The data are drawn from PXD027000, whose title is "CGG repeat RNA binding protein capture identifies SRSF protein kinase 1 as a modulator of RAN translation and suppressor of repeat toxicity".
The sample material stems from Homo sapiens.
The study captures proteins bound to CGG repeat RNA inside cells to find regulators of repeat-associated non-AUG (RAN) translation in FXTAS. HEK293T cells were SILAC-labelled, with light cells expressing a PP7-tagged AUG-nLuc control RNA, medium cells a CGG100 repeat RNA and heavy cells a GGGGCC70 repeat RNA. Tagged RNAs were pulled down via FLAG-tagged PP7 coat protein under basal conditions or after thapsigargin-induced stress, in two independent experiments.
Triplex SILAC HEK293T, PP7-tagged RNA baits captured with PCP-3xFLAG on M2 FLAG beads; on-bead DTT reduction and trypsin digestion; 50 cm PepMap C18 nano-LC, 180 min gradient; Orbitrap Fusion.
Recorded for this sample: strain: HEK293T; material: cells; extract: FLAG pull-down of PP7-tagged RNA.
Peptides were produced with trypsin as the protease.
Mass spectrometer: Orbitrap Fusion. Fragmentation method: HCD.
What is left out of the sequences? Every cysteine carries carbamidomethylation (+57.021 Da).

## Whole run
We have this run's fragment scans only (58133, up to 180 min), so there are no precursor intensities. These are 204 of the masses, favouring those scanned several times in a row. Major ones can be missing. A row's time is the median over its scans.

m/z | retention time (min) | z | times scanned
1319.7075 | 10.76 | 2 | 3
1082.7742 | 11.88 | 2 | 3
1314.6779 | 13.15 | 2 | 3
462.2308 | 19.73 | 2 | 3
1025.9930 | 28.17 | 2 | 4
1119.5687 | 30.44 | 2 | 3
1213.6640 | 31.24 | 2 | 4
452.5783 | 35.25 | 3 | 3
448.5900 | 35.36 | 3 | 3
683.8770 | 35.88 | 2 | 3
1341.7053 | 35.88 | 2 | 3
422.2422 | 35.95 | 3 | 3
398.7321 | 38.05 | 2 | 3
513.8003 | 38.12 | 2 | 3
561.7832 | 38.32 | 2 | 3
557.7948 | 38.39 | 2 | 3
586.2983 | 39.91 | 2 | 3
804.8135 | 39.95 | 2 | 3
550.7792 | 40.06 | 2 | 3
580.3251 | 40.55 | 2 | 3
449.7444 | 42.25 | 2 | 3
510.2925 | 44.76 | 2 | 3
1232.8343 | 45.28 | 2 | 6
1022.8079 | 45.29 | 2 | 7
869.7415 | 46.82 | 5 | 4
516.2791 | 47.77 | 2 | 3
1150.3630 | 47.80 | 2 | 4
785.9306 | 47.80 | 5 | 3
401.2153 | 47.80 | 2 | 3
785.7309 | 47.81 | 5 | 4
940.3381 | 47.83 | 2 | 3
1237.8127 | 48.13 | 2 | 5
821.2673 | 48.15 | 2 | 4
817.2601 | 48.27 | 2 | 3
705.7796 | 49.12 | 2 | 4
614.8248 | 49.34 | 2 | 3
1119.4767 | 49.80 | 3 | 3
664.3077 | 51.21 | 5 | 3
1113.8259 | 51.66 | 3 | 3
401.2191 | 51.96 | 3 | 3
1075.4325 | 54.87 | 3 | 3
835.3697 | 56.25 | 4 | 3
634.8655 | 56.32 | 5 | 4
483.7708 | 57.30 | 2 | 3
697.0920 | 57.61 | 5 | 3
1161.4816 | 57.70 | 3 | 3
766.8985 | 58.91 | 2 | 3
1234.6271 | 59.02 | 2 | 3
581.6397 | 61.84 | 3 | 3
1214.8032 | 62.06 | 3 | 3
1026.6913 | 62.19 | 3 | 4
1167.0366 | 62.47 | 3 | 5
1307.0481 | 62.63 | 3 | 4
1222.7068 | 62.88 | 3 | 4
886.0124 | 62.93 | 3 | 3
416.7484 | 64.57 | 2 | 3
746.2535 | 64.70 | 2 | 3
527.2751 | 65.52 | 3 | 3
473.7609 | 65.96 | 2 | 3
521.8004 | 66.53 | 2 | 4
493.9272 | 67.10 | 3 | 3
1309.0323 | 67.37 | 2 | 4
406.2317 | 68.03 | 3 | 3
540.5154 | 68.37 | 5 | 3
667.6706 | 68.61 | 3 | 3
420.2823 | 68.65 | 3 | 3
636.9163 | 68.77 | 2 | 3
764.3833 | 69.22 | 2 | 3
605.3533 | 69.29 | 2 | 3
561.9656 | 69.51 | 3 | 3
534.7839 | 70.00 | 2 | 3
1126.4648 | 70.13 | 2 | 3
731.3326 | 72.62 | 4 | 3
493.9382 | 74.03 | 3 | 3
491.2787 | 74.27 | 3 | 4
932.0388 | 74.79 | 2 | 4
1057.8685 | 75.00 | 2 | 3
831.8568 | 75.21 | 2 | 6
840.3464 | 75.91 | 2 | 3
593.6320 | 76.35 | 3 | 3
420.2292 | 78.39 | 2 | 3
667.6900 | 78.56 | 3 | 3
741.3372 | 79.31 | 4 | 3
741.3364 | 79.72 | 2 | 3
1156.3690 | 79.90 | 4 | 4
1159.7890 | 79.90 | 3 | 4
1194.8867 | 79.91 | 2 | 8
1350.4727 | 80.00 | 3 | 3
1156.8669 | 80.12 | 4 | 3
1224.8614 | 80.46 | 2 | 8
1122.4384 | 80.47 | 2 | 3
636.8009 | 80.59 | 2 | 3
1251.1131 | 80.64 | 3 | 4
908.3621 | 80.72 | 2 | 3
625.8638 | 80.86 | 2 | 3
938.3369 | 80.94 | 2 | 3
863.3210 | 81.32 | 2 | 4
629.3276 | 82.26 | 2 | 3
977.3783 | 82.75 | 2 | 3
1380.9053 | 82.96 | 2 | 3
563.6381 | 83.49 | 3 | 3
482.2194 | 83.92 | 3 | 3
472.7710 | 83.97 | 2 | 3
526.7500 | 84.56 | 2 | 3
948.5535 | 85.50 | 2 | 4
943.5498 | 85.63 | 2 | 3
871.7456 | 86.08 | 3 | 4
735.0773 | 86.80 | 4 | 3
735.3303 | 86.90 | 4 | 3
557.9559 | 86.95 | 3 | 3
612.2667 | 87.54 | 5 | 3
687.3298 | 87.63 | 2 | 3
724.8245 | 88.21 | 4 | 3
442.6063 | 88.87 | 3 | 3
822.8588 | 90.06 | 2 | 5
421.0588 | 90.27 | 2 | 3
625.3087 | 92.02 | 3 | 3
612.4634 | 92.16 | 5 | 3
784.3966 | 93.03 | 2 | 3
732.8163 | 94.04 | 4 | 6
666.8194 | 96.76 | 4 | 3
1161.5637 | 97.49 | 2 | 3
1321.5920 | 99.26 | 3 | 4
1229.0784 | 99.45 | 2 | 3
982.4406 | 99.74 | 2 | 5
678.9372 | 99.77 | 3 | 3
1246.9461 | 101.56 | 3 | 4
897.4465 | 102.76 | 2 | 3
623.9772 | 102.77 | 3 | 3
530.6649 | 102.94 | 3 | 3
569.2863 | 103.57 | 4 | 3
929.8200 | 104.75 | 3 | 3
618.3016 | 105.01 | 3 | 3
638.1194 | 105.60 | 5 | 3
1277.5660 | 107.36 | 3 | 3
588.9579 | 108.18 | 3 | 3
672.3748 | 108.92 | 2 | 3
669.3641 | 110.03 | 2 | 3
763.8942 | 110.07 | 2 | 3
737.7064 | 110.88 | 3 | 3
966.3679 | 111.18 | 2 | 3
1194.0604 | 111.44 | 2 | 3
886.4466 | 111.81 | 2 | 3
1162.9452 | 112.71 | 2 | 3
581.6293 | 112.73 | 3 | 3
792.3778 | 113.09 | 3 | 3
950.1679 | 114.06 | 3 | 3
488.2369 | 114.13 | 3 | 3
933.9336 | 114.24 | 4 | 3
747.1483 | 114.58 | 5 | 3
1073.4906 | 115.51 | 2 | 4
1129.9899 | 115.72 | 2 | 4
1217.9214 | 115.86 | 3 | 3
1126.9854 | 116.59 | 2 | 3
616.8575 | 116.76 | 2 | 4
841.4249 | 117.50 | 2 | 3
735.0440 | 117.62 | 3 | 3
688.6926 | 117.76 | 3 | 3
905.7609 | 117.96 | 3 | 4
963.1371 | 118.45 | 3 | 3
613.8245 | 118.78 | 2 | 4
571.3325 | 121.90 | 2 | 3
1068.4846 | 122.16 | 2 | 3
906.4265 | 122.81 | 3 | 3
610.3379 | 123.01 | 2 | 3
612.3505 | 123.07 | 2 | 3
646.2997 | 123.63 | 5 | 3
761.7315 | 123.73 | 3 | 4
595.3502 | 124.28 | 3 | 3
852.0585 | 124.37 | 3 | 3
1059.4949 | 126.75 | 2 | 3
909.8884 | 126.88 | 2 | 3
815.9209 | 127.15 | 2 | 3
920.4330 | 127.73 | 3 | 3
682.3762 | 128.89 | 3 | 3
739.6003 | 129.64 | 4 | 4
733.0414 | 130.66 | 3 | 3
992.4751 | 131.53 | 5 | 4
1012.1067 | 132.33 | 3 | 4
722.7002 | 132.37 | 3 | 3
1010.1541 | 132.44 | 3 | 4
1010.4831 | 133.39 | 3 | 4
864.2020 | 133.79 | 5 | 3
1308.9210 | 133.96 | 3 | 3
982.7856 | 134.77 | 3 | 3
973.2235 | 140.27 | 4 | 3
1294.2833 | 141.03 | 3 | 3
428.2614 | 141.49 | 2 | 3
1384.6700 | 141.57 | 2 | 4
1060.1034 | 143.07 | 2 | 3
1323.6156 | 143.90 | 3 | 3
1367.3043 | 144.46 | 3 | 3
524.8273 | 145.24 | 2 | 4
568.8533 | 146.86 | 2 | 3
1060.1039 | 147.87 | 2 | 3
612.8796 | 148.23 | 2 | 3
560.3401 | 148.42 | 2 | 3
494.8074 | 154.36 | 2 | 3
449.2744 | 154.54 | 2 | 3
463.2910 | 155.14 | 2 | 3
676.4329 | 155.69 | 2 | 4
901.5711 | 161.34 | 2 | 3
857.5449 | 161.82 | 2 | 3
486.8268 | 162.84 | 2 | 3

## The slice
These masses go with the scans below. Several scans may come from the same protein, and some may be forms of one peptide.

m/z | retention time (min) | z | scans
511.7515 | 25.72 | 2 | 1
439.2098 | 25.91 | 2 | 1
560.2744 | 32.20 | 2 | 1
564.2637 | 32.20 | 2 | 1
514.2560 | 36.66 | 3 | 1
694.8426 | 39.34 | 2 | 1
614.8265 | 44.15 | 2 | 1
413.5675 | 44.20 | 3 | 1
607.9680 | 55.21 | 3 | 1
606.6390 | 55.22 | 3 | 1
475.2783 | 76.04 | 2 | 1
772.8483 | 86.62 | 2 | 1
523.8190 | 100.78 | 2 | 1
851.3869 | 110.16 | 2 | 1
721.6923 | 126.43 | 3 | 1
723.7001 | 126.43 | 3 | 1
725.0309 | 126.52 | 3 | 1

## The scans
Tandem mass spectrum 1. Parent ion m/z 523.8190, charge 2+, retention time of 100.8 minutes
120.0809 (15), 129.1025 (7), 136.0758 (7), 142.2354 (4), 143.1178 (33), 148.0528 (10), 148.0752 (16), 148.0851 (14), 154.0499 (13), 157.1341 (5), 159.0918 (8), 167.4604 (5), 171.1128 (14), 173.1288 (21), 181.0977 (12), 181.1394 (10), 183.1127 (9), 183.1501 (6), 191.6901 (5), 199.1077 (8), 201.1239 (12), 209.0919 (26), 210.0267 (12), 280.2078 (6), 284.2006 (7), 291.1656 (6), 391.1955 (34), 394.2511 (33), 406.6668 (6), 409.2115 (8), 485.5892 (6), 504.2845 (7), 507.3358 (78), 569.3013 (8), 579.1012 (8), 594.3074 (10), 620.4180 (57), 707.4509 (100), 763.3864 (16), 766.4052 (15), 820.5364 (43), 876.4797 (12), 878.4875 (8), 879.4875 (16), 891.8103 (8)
Likeliest peptide: EPLSLINVR[Label:13C(6)] (confidence 0.99)
Source protein: Serine/threonine-protein phosphatase PGAM5, mitochondrial (PGAM5, Q96HS1)
Identified fragments:
173.1288: internal LS-CO
181.1394: y1
183.1127: internal LS-H2O
199.1077: a2
201.1239: internal LS
209.0919: b2-H2O
280.2078: y2
394.2511: y3
409.2115: b4-H2O
507.3358: y4
620.4180: y5
707.4509: y6
820.5364: y7

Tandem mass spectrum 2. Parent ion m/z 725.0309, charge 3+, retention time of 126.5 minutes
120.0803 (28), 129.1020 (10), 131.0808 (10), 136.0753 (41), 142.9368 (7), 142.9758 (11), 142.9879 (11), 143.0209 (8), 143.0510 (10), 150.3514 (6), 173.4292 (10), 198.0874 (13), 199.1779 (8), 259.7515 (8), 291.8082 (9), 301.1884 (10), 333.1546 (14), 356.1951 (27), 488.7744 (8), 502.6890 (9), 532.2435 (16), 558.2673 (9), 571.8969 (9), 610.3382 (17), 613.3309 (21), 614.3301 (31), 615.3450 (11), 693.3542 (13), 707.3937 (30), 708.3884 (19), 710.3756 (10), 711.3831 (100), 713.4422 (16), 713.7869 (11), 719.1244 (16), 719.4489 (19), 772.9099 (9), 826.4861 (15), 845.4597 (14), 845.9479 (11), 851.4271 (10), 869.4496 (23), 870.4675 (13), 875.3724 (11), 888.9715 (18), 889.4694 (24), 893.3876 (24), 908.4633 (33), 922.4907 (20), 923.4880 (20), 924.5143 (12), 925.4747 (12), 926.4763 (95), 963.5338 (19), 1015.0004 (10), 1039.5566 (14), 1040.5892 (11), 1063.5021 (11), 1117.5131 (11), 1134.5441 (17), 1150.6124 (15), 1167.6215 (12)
Likeliest peptide: FGQAATMEGIGAIGGTPPAFNR[Label:13C(6)15N(4)] (confidence 0.90)
Source protein: Non-POU domain-containing octamer-binding protein (NONO, Q15233)
Identified fragments:
120.0803: imm F
333.1546: b3
356.1951: y6^2
558.2673: b6-H2O
614.3301: y5
711.3831: y6
851.4271: y8-H2O
869.4496: y8
875.3724: b9-H2O
893.3876: b9
908.4633: y9-H2O
926.4763: y9
1039.5566: y10
1063.5021: b11
1117.5131: b12-NH3
1134.5441: b12
1167.6215: y12

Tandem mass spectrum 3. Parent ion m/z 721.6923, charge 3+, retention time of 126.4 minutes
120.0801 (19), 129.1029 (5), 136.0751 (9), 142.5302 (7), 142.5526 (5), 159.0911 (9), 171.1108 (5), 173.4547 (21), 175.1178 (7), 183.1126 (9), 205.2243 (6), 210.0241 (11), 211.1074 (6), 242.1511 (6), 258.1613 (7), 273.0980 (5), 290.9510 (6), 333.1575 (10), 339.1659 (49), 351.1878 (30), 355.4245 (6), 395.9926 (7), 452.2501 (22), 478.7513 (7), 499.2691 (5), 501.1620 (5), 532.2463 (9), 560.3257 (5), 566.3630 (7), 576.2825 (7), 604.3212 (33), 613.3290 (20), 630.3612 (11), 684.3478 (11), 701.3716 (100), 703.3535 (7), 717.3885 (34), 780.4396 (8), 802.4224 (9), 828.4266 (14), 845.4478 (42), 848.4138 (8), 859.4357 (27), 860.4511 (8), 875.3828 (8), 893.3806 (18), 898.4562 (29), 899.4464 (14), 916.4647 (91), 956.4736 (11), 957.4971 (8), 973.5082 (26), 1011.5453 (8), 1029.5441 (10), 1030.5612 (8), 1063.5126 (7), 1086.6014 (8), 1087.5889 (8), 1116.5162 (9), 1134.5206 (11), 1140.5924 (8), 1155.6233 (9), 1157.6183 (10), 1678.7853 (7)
Relative to scan 2, the neutral mass is about 10.02 Da lighter. Recurring here: that scan's b3, b9 and b12. Moved by the same mass, divided by the ion's charge: that scan's y5 to 604.3212, y6 to 701.3716, y6^2 to 351.1878, y8 to 859.4357, y9 to 916.4647.
Likeliest peptide: FGQAATMEGIGAIGGTPPAFNR (confidence 0.99)
Source protein: Non-POU domain-containing octamer-binding protein (NONO, Q15233)
Identified fragments:
120.0801: imm F
171.1108: internal GI
175.1178: y1
242.1511: internal IGA
333.1575: b3
351.1878: y6^2
576.2825: b6
604.3212: y5
684.3478: y6-NH3
701.3716: y6
802.4224: y7
859.4357: y8
875.3828: b9-H2O
893.3806: b9
898.4562: y9-H2O
899.4464: y9-NH3
916.4647: y9
1011.5453: y10-H2O
1029.5441: y10
1116.5162: b12-H2O
1134.5206: b12
1140.5924: y12-NH3
1157.6183: y12

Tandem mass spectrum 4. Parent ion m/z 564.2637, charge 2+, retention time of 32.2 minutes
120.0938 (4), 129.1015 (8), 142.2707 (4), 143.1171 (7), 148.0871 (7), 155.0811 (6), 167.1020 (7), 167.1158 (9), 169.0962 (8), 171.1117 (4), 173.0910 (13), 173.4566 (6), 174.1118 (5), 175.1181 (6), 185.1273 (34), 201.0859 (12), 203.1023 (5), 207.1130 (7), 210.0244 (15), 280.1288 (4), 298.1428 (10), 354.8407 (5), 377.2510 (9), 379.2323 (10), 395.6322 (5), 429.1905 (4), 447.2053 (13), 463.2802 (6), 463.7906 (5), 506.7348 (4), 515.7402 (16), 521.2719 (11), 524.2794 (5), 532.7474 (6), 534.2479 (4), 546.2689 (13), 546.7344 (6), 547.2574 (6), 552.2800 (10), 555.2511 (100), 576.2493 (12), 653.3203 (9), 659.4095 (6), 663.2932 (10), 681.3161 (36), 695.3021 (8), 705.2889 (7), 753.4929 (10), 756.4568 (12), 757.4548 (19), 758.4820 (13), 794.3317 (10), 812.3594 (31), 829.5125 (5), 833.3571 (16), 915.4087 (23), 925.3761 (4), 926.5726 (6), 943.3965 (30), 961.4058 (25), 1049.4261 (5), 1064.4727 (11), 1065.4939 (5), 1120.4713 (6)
Likeliest peptide: R[Label:13C(6)15N(4)]QQEEMMR[Label:13C(6)15N(4)] (confidence 0.99)
Source protein: Non-POU domain-containing octamer-binding protein (NONO, Q15233)
Identified fragments:
167.1158: y1-H2O
185.1273: y1
447.2053: y3
524.2794: a4
552.2800: b4
555.2511: prec-H2O^2
576.2493: y4
653.3203: a5
681.3161: b5
705.2889: y5
812.3594: b6
833.3571: y6
925.3761: b7-H2O
943.3965: b7
961.4058: y7

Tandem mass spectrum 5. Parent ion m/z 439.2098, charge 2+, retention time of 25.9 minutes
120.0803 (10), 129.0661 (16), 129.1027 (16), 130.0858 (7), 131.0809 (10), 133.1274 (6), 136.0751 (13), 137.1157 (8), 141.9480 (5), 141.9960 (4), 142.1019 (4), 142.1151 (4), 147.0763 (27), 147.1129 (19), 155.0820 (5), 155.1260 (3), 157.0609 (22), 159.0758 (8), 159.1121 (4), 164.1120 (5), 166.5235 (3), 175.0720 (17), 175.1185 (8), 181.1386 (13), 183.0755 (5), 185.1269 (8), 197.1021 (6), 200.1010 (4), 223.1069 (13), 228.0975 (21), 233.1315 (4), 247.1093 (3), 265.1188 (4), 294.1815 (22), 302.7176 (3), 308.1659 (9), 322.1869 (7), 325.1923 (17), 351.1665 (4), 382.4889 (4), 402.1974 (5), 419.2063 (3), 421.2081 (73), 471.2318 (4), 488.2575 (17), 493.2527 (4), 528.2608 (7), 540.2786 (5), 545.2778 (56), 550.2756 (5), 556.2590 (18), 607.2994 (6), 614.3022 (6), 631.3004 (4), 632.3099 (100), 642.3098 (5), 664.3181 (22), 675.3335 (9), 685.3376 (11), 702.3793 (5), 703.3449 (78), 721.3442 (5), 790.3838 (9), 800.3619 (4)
Likeliest peptide: SSASGYGSR[Label:13C(6)] (confidence 0.99)
Source protein: SAFB-like transcription modulator (SLTM, Q9NWH9)
Identified fragments:
131.0809: internal SA-CO
136.0751: imm Y
147.0763: a2
157.0609: b2-H2O
159.0758: internal SA
164.1120: y1-NH3
175.0720: b2
181.1386: y1
228.0975: b3-H2O
308.1659: y3-NH3
325.1923: y3
471.2318: y4-NH3
488.2575: y4
528.2608: y5-NH3
545.2778: y5
614.3022: y6-H2O
632.3099: y6
685.3376: y7-H2O
703.3449: y7
790.3838: y8

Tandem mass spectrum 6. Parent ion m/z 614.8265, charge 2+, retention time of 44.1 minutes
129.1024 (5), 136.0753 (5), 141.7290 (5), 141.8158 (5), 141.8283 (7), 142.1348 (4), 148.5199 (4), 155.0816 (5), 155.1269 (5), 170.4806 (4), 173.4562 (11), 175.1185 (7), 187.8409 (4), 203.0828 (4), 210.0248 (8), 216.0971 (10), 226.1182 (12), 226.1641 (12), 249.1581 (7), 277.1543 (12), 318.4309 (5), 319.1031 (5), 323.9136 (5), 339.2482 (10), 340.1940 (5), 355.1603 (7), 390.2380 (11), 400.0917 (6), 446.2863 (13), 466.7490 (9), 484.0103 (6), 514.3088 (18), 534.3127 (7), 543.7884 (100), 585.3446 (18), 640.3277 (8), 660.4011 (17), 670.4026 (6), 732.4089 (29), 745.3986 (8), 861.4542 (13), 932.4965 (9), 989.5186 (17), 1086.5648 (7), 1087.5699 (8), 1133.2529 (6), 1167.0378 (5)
Likeliest peptide: AAPGAEFAPNKR (confidence 0.99)
Source protein: Non-POU domain-containing octamer-binding protein (NONO, Q15233)
Identified fragments:
155.0816: internal PG
175.1185: y1
226.1182: internal APG
340.1940: internal PNK
355.1603: internal PGAE
466.7490: y8^2
514.3088: y4
543.7884: y10^2
585.3446: y5
732.4089: y6
861.4542: y7
932.4965: y8
989.5186: y9
1086.5648: y10
1087.5699: y10 iso1

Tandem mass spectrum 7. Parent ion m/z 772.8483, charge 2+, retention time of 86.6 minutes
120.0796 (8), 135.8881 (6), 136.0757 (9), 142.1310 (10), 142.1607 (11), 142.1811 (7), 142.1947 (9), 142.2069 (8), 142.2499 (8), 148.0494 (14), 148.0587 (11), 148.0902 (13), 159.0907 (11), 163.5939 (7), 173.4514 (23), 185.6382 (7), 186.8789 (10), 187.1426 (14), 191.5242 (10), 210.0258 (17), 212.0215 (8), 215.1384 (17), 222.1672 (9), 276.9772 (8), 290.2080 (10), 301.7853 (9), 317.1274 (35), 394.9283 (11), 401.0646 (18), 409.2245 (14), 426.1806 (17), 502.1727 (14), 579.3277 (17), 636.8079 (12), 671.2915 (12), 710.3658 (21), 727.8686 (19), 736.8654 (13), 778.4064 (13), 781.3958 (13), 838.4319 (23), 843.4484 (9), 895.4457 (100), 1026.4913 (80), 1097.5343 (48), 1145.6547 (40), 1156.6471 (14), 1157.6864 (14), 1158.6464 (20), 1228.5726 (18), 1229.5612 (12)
Likeliest peptide: MGQMAMGGAMGINNR[Label:13C(6)] (confidence 0.99)
Source protein: Non-POU domain-containing octamer-binding protein (NONO, Q15233)
Identified fragments:
317.1274: b3
409.2245: y3
502.1727: b5-NH3
579.3277: y5
710.3658: y6
781.3958: y7
838.4319: y8
895.4457: y9
1026.4913: y10
1097.5343: y11
1228.5726: y12

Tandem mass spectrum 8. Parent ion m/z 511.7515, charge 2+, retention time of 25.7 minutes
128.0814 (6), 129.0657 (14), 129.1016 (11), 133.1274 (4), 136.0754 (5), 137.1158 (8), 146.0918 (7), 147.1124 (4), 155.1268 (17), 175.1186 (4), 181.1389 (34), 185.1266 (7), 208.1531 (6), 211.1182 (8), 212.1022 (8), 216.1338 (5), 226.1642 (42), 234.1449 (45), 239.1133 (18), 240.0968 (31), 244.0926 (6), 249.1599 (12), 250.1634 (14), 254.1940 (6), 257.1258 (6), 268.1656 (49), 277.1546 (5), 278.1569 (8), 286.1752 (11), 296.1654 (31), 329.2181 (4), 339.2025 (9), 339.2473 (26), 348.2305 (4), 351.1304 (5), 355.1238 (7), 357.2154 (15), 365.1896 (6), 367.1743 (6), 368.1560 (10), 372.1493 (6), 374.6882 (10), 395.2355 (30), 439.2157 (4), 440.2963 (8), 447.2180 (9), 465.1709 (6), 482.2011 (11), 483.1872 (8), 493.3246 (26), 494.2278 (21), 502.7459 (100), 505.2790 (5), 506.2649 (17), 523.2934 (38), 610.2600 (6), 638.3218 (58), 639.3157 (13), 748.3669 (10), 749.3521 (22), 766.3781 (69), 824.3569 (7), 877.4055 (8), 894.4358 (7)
Likeliest peptide: QQQDQVDR[Label:13C(6)] (confidence 0.99)
Source protein: Non-POU domain-containing octamer-binding protein (NONO, Q15233)
Identified fragments:
181.1389: y1
239.1133: b2-H2O
240.0968: b2-NH3
244.0926: internal QD
257.1258: b2
278.1569: y2-H2O
296.1654: y2
367.1743: b3-H2O
368.1560: b3-NH3
372.1493: internal QQD
374.6882: y6-H2O^2
395.2355: y3
482.2011: b4-H2O
483.1872: b4-NH3
502.7459: prec-H2O^2
505.2790: y4-H2O
506.2649: y4-NH3
523.2934: y4
610.2600: b5-H2O
638.3218: y5
748.3669: y6-H2O
749.3521: y6-NH3
766.3781: y6
824.3569: b7-H2O
877.4055: y7-NH3
894.4358: y7

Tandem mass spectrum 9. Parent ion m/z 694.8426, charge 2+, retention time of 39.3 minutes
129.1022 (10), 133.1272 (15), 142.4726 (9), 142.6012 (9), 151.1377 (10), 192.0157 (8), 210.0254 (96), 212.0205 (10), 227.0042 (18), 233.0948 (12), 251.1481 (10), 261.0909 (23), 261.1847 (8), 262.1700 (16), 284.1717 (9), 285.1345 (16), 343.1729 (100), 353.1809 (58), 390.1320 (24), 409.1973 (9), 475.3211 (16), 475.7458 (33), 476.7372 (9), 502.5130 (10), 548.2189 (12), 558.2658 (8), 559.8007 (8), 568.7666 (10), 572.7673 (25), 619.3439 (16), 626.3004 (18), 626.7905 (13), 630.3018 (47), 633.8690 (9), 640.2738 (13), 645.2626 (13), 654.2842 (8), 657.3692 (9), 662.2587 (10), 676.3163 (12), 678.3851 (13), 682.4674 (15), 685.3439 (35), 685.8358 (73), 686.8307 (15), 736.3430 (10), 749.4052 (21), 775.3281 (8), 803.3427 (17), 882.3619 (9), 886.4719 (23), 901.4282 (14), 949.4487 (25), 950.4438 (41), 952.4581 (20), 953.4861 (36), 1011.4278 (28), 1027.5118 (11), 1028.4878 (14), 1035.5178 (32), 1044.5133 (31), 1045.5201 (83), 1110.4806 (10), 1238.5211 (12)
Likeliest peptide: MEELHNQEVQK[Label:2H(4)] (confidence 0.99)
Source protein: Non-POU domain-containing octamer-binding protein (NONO, Q15233)
Identified fragments:
133.1272: y1-H2O
151.1377: y1
233.0948: a2
261.0909: b2
261.1847: y2-H2O
262.1700: y2-NH3
390.1320: b3
640.2738: b5
685.8358: prec-H2O^2
749.4052: y6
882.3619: b7
886.4719: y7
1011.4278: b8
1110.4806: b9

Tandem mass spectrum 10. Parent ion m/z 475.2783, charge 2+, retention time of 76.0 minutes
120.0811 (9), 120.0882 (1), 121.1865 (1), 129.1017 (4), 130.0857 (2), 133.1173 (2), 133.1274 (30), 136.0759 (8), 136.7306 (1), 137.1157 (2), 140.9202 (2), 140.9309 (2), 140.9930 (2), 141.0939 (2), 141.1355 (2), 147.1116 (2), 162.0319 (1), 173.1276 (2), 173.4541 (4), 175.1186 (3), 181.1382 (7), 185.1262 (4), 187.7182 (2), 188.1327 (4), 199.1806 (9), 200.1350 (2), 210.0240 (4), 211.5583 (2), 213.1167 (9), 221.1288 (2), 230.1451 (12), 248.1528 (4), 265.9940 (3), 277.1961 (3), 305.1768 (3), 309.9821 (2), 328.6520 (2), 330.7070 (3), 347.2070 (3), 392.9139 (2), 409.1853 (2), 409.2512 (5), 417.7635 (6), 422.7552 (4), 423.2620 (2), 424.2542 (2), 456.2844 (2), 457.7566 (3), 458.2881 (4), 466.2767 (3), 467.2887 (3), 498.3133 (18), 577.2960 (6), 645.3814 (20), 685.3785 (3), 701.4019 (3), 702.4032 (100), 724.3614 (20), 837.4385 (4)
Likeliest peptide: DK[Label:2H(4)]GFGFIR[Label:13C(6)] (confidence 0.99)
Source protein: Non-POU domain-containing octamer-binding protein (NONO, Q15233)
Identified fragments:
120.0811: imm F
181.1382: y1
230.1451: b2-H2O
248.1528: b2
277.1961: y2-NH3
305.1768: b3
409.1853: internal GFGF
409.2512: y7-NH3^2
417.7635: y7^2
466.2767: prec-H2O^2
498.3133: y4
645.3814: y5
685.3785: y6-NH3
702.4032: y6

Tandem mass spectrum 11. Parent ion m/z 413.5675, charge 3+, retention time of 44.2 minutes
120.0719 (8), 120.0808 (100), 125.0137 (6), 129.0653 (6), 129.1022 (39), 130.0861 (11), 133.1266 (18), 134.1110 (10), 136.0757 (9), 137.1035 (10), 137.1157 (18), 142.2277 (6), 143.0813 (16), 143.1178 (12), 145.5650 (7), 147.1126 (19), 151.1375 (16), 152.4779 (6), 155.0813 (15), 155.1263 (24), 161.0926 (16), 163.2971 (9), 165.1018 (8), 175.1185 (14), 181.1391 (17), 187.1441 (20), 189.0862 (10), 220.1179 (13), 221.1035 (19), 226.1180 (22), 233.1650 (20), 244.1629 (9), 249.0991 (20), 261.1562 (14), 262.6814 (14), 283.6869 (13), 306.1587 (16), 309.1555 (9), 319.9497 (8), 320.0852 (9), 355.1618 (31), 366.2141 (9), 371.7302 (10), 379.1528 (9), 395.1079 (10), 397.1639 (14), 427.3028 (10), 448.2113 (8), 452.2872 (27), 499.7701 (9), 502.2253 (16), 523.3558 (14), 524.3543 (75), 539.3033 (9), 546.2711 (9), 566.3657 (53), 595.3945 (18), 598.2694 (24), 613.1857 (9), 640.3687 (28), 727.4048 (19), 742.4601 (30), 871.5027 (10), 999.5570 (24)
Against scan 6, the neutral mass is about 10.04 Da heavier. Moved by the same mass: that scan's y4 to 524.3543, y5 to 595.3945, y6 to 742.4601, y7 to 871.5027, y9 to 999.5570.
Likeliest peptide: AAPGAEFAPNK[Label:2H(4)]R[Label:13C(6)] (confidence 0.99)
Source protein: Non-POU domain-containing octamer-binding protein (NONO, Q15233)
Identified fragments:
120.0808: imm F
143.0813: b2
181.1391: y1
226.1180: internal APG
262.6814: y4^2
355.1618: internal PGAE
371.7302: y6^2
427.3028: y3
524.3543: y4
595.3945: y5
742.4601: y6
871.5027: y7
999.5570: y9

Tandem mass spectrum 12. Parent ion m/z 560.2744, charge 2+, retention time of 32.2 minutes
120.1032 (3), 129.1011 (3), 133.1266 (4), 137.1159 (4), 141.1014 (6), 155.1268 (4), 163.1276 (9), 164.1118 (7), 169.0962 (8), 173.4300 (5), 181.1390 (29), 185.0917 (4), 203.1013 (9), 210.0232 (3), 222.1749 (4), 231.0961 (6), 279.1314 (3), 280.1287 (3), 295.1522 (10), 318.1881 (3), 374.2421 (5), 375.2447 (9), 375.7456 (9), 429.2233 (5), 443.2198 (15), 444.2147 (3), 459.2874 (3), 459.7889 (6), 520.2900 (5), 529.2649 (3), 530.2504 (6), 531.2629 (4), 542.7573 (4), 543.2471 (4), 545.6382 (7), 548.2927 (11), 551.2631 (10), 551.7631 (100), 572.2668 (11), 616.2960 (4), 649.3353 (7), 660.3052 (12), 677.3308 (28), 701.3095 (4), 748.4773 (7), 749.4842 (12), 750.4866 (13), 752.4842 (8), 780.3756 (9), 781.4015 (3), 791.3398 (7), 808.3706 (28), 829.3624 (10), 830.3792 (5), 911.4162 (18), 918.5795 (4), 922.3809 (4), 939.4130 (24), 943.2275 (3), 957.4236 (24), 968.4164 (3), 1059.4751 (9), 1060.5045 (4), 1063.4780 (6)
Likeliest peptide: R[Label:13C(6)]QQEEMMR[Label:13C(6)] (confidence 0.99)
Source protein: Non-POU domain-containing octamer-binding protein (NONO, Q15233)
Identified fragments:
163.1276: y1-H2O
164.1118: y1-NH3
181.1390: y1
295.1522: y2-NH3
443.2198: y3
520.2900: a4
531.2629: b4-NH3
548.2927: b4
551.7631: prec-NH3^2
572.2668: y4
649.3353: a5
660.3052: b5-NH3
677.3308: b5
701.3095: y5
780.3756: a6
791.3398: b6-NH3
808.3706: b6
829.3624: y6
911.4162: a7
922.3809: b7-NH3
939.4130: b7
957.4236: y7

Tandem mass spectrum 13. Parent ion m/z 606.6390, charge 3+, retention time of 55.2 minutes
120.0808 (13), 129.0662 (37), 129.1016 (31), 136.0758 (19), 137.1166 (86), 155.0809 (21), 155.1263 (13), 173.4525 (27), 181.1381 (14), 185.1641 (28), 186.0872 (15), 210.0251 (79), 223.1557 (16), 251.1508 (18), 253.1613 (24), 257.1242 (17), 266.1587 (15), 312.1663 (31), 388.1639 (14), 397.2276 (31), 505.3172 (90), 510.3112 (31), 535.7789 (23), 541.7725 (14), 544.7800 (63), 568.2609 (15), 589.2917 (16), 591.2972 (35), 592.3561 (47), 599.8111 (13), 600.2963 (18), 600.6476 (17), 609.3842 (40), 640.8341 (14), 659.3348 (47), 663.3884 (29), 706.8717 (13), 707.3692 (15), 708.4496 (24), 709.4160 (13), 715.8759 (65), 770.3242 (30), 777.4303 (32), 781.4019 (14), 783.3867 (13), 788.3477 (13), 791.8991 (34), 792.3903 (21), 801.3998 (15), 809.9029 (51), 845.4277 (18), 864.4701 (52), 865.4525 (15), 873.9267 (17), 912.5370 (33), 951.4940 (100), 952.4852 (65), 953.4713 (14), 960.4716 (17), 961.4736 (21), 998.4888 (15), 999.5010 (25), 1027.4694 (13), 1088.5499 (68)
Likeliest peptide: AGAGMITQHSSNASPINR[Label:13C(6)] (confidence 0.99)
Source protein: SAFB-like transcription modulator (SLTM, Q9NWH9)
Identified fragments:
129.0662: b2
181.1381: y1
186.0872: internal NA
253.1613: y4^2
257.1242: b4
388.1639: b5
505.3172: y4
535.7789: y10-H2O^2
544.7800: y10^2
592.3561: y5
599.8111: y11-H2O^2
600.2963: y11-NH3^2
659.3348: y12^2
663.3884: y6
706.8717: y13-H2O^2
707.3692: y13-NH3^2
715.8759: y13^2
777.4303: y7
781.4019: y14^2
801.3998: y15-NH3^2
809.9029: y15^2
845.4277: y16^2
864.4701: y8
873.9267: y17^2
951.4940: y9
1088.5499: y10

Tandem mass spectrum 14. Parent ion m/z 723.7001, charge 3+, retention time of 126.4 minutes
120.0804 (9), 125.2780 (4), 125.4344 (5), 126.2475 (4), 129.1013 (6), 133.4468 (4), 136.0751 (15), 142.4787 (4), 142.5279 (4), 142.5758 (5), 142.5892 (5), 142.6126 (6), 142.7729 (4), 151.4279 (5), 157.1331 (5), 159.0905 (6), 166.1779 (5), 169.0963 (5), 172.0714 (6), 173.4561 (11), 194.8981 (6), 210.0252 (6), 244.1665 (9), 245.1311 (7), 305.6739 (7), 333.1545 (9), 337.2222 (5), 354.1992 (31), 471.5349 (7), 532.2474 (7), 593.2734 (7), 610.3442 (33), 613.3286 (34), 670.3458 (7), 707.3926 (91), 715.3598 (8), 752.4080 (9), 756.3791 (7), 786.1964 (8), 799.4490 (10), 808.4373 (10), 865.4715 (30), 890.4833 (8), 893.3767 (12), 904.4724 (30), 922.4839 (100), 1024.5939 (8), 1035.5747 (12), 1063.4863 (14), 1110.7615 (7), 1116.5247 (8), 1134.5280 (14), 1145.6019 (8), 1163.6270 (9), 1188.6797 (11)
Relative to scan 3, the neutral mass is about 6.02 Da heavier. Shared peaks include scan 3's b3, b9 and b12. Moved by the same mass, divided by the ion's charge: that scan's y5 to 610.3442, y6 to 707.3926, y6^2 to 354.1992, y7 to 808.4373, y8 to 865.4715.
Likeliest peptide: FGQAATMEGIGAIGGTPPAFNR[Label:13C(6)] (confidence 0.90)
Source protein: Non-POU domain-containing octamer-binding protein (NONO, Q15233)
Identified fragments:
120.0804: imm F
169.0963: internal PA
305.6739: y5^2
333.1545: b3
354.1992: y6^2
610.3442: y5
707.3926: y6
808.4373: y7
865.4715: y8
893.3767: b9
904.4724: y9-H2O
922.4839: y9
1035.5747: y10
1063.4863: b11
1116.5247: b12-H2O
1134.5280: b12
1145.6019: y12-H2O
1163.6270: y12

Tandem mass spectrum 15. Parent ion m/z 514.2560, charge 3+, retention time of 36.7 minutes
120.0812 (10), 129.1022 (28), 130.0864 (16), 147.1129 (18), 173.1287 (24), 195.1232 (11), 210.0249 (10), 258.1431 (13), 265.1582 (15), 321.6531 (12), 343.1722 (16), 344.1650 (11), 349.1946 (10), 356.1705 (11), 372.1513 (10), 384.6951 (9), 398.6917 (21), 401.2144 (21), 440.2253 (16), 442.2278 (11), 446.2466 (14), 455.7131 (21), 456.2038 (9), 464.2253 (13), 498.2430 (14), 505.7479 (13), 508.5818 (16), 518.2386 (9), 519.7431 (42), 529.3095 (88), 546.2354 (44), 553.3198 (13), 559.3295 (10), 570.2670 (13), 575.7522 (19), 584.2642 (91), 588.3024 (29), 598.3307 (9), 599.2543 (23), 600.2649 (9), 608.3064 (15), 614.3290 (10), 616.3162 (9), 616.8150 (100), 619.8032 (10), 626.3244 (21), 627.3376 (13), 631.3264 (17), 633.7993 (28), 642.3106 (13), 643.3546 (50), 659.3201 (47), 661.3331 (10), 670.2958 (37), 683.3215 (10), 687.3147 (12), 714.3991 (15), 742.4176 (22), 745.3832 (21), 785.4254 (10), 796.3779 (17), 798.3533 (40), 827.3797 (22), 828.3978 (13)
Likeliest peptide: RMEELHNQEVQK (confidence 0.99)
Source protein: Non-POU domain-containing octamer-binding protein (NONO, Q15233)
Identified fragments:
129.1022: y1-H2O
130.0864: y1-NH3
147.1129: y1
258.1431: y2-NH3
321.6531: b5-NH3^2
372.1513: internal NQE
398.6917: b6^2
455.7131: b7^2
508.5818: prec-NH3^3
518.2386: a4
519.7431: b8^2
546.2354: b4
575.7522: b9-NH3^2
584.2642: b9^2
631.3264: a5
633.7993: b10^2
659.3201: b5
745.3832: y6
796.3779: b6

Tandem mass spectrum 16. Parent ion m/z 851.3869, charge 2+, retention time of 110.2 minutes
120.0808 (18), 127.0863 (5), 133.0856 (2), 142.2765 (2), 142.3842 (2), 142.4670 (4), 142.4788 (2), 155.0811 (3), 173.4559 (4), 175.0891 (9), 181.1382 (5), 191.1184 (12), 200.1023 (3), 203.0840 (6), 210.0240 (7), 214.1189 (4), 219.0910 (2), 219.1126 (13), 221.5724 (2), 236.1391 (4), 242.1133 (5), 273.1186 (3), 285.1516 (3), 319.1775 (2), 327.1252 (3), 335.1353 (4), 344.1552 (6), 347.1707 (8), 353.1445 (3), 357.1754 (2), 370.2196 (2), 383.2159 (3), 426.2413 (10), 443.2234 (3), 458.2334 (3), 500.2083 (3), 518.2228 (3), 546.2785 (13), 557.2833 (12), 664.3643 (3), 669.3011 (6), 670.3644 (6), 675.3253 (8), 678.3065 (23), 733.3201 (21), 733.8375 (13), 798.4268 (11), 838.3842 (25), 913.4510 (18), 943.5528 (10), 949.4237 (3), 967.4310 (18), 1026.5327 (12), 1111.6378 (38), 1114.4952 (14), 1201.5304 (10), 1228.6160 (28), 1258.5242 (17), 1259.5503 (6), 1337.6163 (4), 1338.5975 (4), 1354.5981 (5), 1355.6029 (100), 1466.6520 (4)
Likeliest peptide: FAQPGSFEYEYAMR[Label:13C(6)] (confidence 0.99)
Source protein: Non-POU domain-containing octamer-binding protein (NONO, Q15233)
Identified fragments:
120.0808: imm F
127.0863: internal PG-CO
155.0811: internal PG
175.0891: internal AM-CO
181.1382: y1
191.1184: a2
200.1023: internal AQ
203.0840: internal AM
219.1126: b2
242.1133: internal PGS
319.1775: a3
347.1707: b3
383.2159: y3
518.2228: internal PGSFE
546.2785: y4
669.3011: y11-H2O^2
675.3253: y5
678.3065: y11^2
838.3842: y6
949.4237: y7-H2O
967.4310: y7
1114.4952: y8
1201.5304: y9
1355.6029: y11

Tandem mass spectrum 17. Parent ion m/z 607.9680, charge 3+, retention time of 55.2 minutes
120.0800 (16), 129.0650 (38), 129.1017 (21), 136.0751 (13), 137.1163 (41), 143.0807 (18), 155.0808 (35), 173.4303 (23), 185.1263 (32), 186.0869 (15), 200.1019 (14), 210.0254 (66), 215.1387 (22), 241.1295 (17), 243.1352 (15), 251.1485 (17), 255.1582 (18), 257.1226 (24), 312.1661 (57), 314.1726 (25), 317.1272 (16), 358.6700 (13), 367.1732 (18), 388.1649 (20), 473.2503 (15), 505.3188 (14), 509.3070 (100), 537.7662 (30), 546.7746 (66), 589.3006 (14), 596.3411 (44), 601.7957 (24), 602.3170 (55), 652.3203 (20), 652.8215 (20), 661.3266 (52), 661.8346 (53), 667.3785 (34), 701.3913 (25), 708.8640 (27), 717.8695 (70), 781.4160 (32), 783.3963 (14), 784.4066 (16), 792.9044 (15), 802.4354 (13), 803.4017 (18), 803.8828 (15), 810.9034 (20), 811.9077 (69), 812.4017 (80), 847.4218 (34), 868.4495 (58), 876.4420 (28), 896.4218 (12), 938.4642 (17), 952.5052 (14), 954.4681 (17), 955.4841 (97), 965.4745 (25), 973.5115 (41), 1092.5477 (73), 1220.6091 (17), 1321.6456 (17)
Against scan 13, this peptide measures about 3.99 Da heavier. The peaks in common include scan 13's b2, b4 and b5. Shifted by that mass, divided by the ion's charge: that scan's y1 to 185.1263, y4 to 509.3070, y4^2 to 255.1582, y5 to 596.3411, y6 to 667.3785.
Likeliest peptide: AGAGMITQHSSNASPINR[Label:13C(6)15N(4)] (confidence 0.99)
Source protein: SAFB-like transcription modulator (SLTM, Q9NWH9)
Identified fragments:
129.0650: b2
185.1263: y1
186.0869: internal NA
200.1019: b3
215.1387: internal IT
255.1582: y4^2
257.1226: b4
317.1272: internal GAGM
367.1732: internal TQH
388.1649: b5
509.3070: y4
537.7662: y10-H2O^2
546.7746: y10^2
596.3411: y5
601.7957: y11-H2O^2
652.3203: y12-H2O^2
652.8215: y12-NH3^2
661.3266: y12^2
667.3785: y6
708.8640: y13-H2O^2
717.8695: y13^2
781.4160: y7
783.3963: y14^2
803.4017: y15-NH3^2
811.9077: y15^2
847.4218: y16^2
868.4495: y8
938.4642: y9-NH3
955.4841: y9
1092.5477: y10
1220.6091: y11
1321.6456: y12

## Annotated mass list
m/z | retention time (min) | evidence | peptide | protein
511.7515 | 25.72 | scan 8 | QQQDQVDR[Label:13C(6)] | NONO
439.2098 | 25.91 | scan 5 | SSASGYGSR[Label:13C(6)] | SLTM
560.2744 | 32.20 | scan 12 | R[Label:13C(6)]QQEEMMR[Label:13C(6)] | NONO
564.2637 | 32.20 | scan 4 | R[Label:13C(6)15N(4)]QQEEMMR[Label:13C(6)15N(4)] | NONO
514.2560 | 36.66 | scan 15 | RMEELHNQEVQK | NONO
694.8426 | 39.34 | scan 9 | MEELHNQEVQK[Label:2H(4)] | NONO
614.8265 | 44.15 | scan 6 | AAPGAEFAPNKR | NONO
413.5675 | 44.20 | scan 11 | AAPGAEFAPNK[Label:2H(4)]R[Label:13C(6)] | NONO
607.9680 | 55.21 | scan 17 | AGAGMITQHSSNASPINR[Label:13C(6)15N(4)] | SLTM
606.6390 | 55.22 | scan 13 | AGAGMITQHSSNASPINR[Label:13C(6)] | SLTM
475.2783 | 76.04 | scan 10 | DK[Label:2H(4)]GFGFIR[Label:13C(6)] | NONO
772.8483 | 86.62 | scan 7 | MGQMAMGGAMGINNR[Label:13C(6)] | NONO
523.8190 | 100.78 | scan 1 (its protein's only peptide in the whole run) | EPLSLINVR[Label:13C(6)] | PGAM5 (rests on one peptide)
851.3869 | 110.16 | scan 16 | FAQPGSFEYEYAMR[Label:13C(6)] | NONO
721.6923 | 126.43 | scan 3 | FGQAATMEGIGAIGGTPPAFNR | NONO
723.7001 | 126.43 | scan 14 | FGQAATMEGIGAIGGTPPAFNR[Label:13C(6)] | NONO
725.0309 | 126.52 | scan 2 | FGQAATMEGIGAIGGTPPAFNR[Label:13C(6)15N(4)] | NONO

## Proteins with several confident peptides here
- Scans 2, 3, 4, 6, 7, 8, 9, 10, 11, 12, 14, 15 and 16: 9 peptides of Non-POU domain-containing octamer-binding protein (NONO, Q15233). These scans cover residues 108-115, 257-270, 280-287, 325-336, 357-364, 384-398 and 435-468 of its 471 residues.
- Scans 5, 13 and 17: 2 peptides of SAFB-like transcription modulator (SLTM, Q9NWH9). These scans cover residues 922-930 and 989-1006 of its 1034 residues.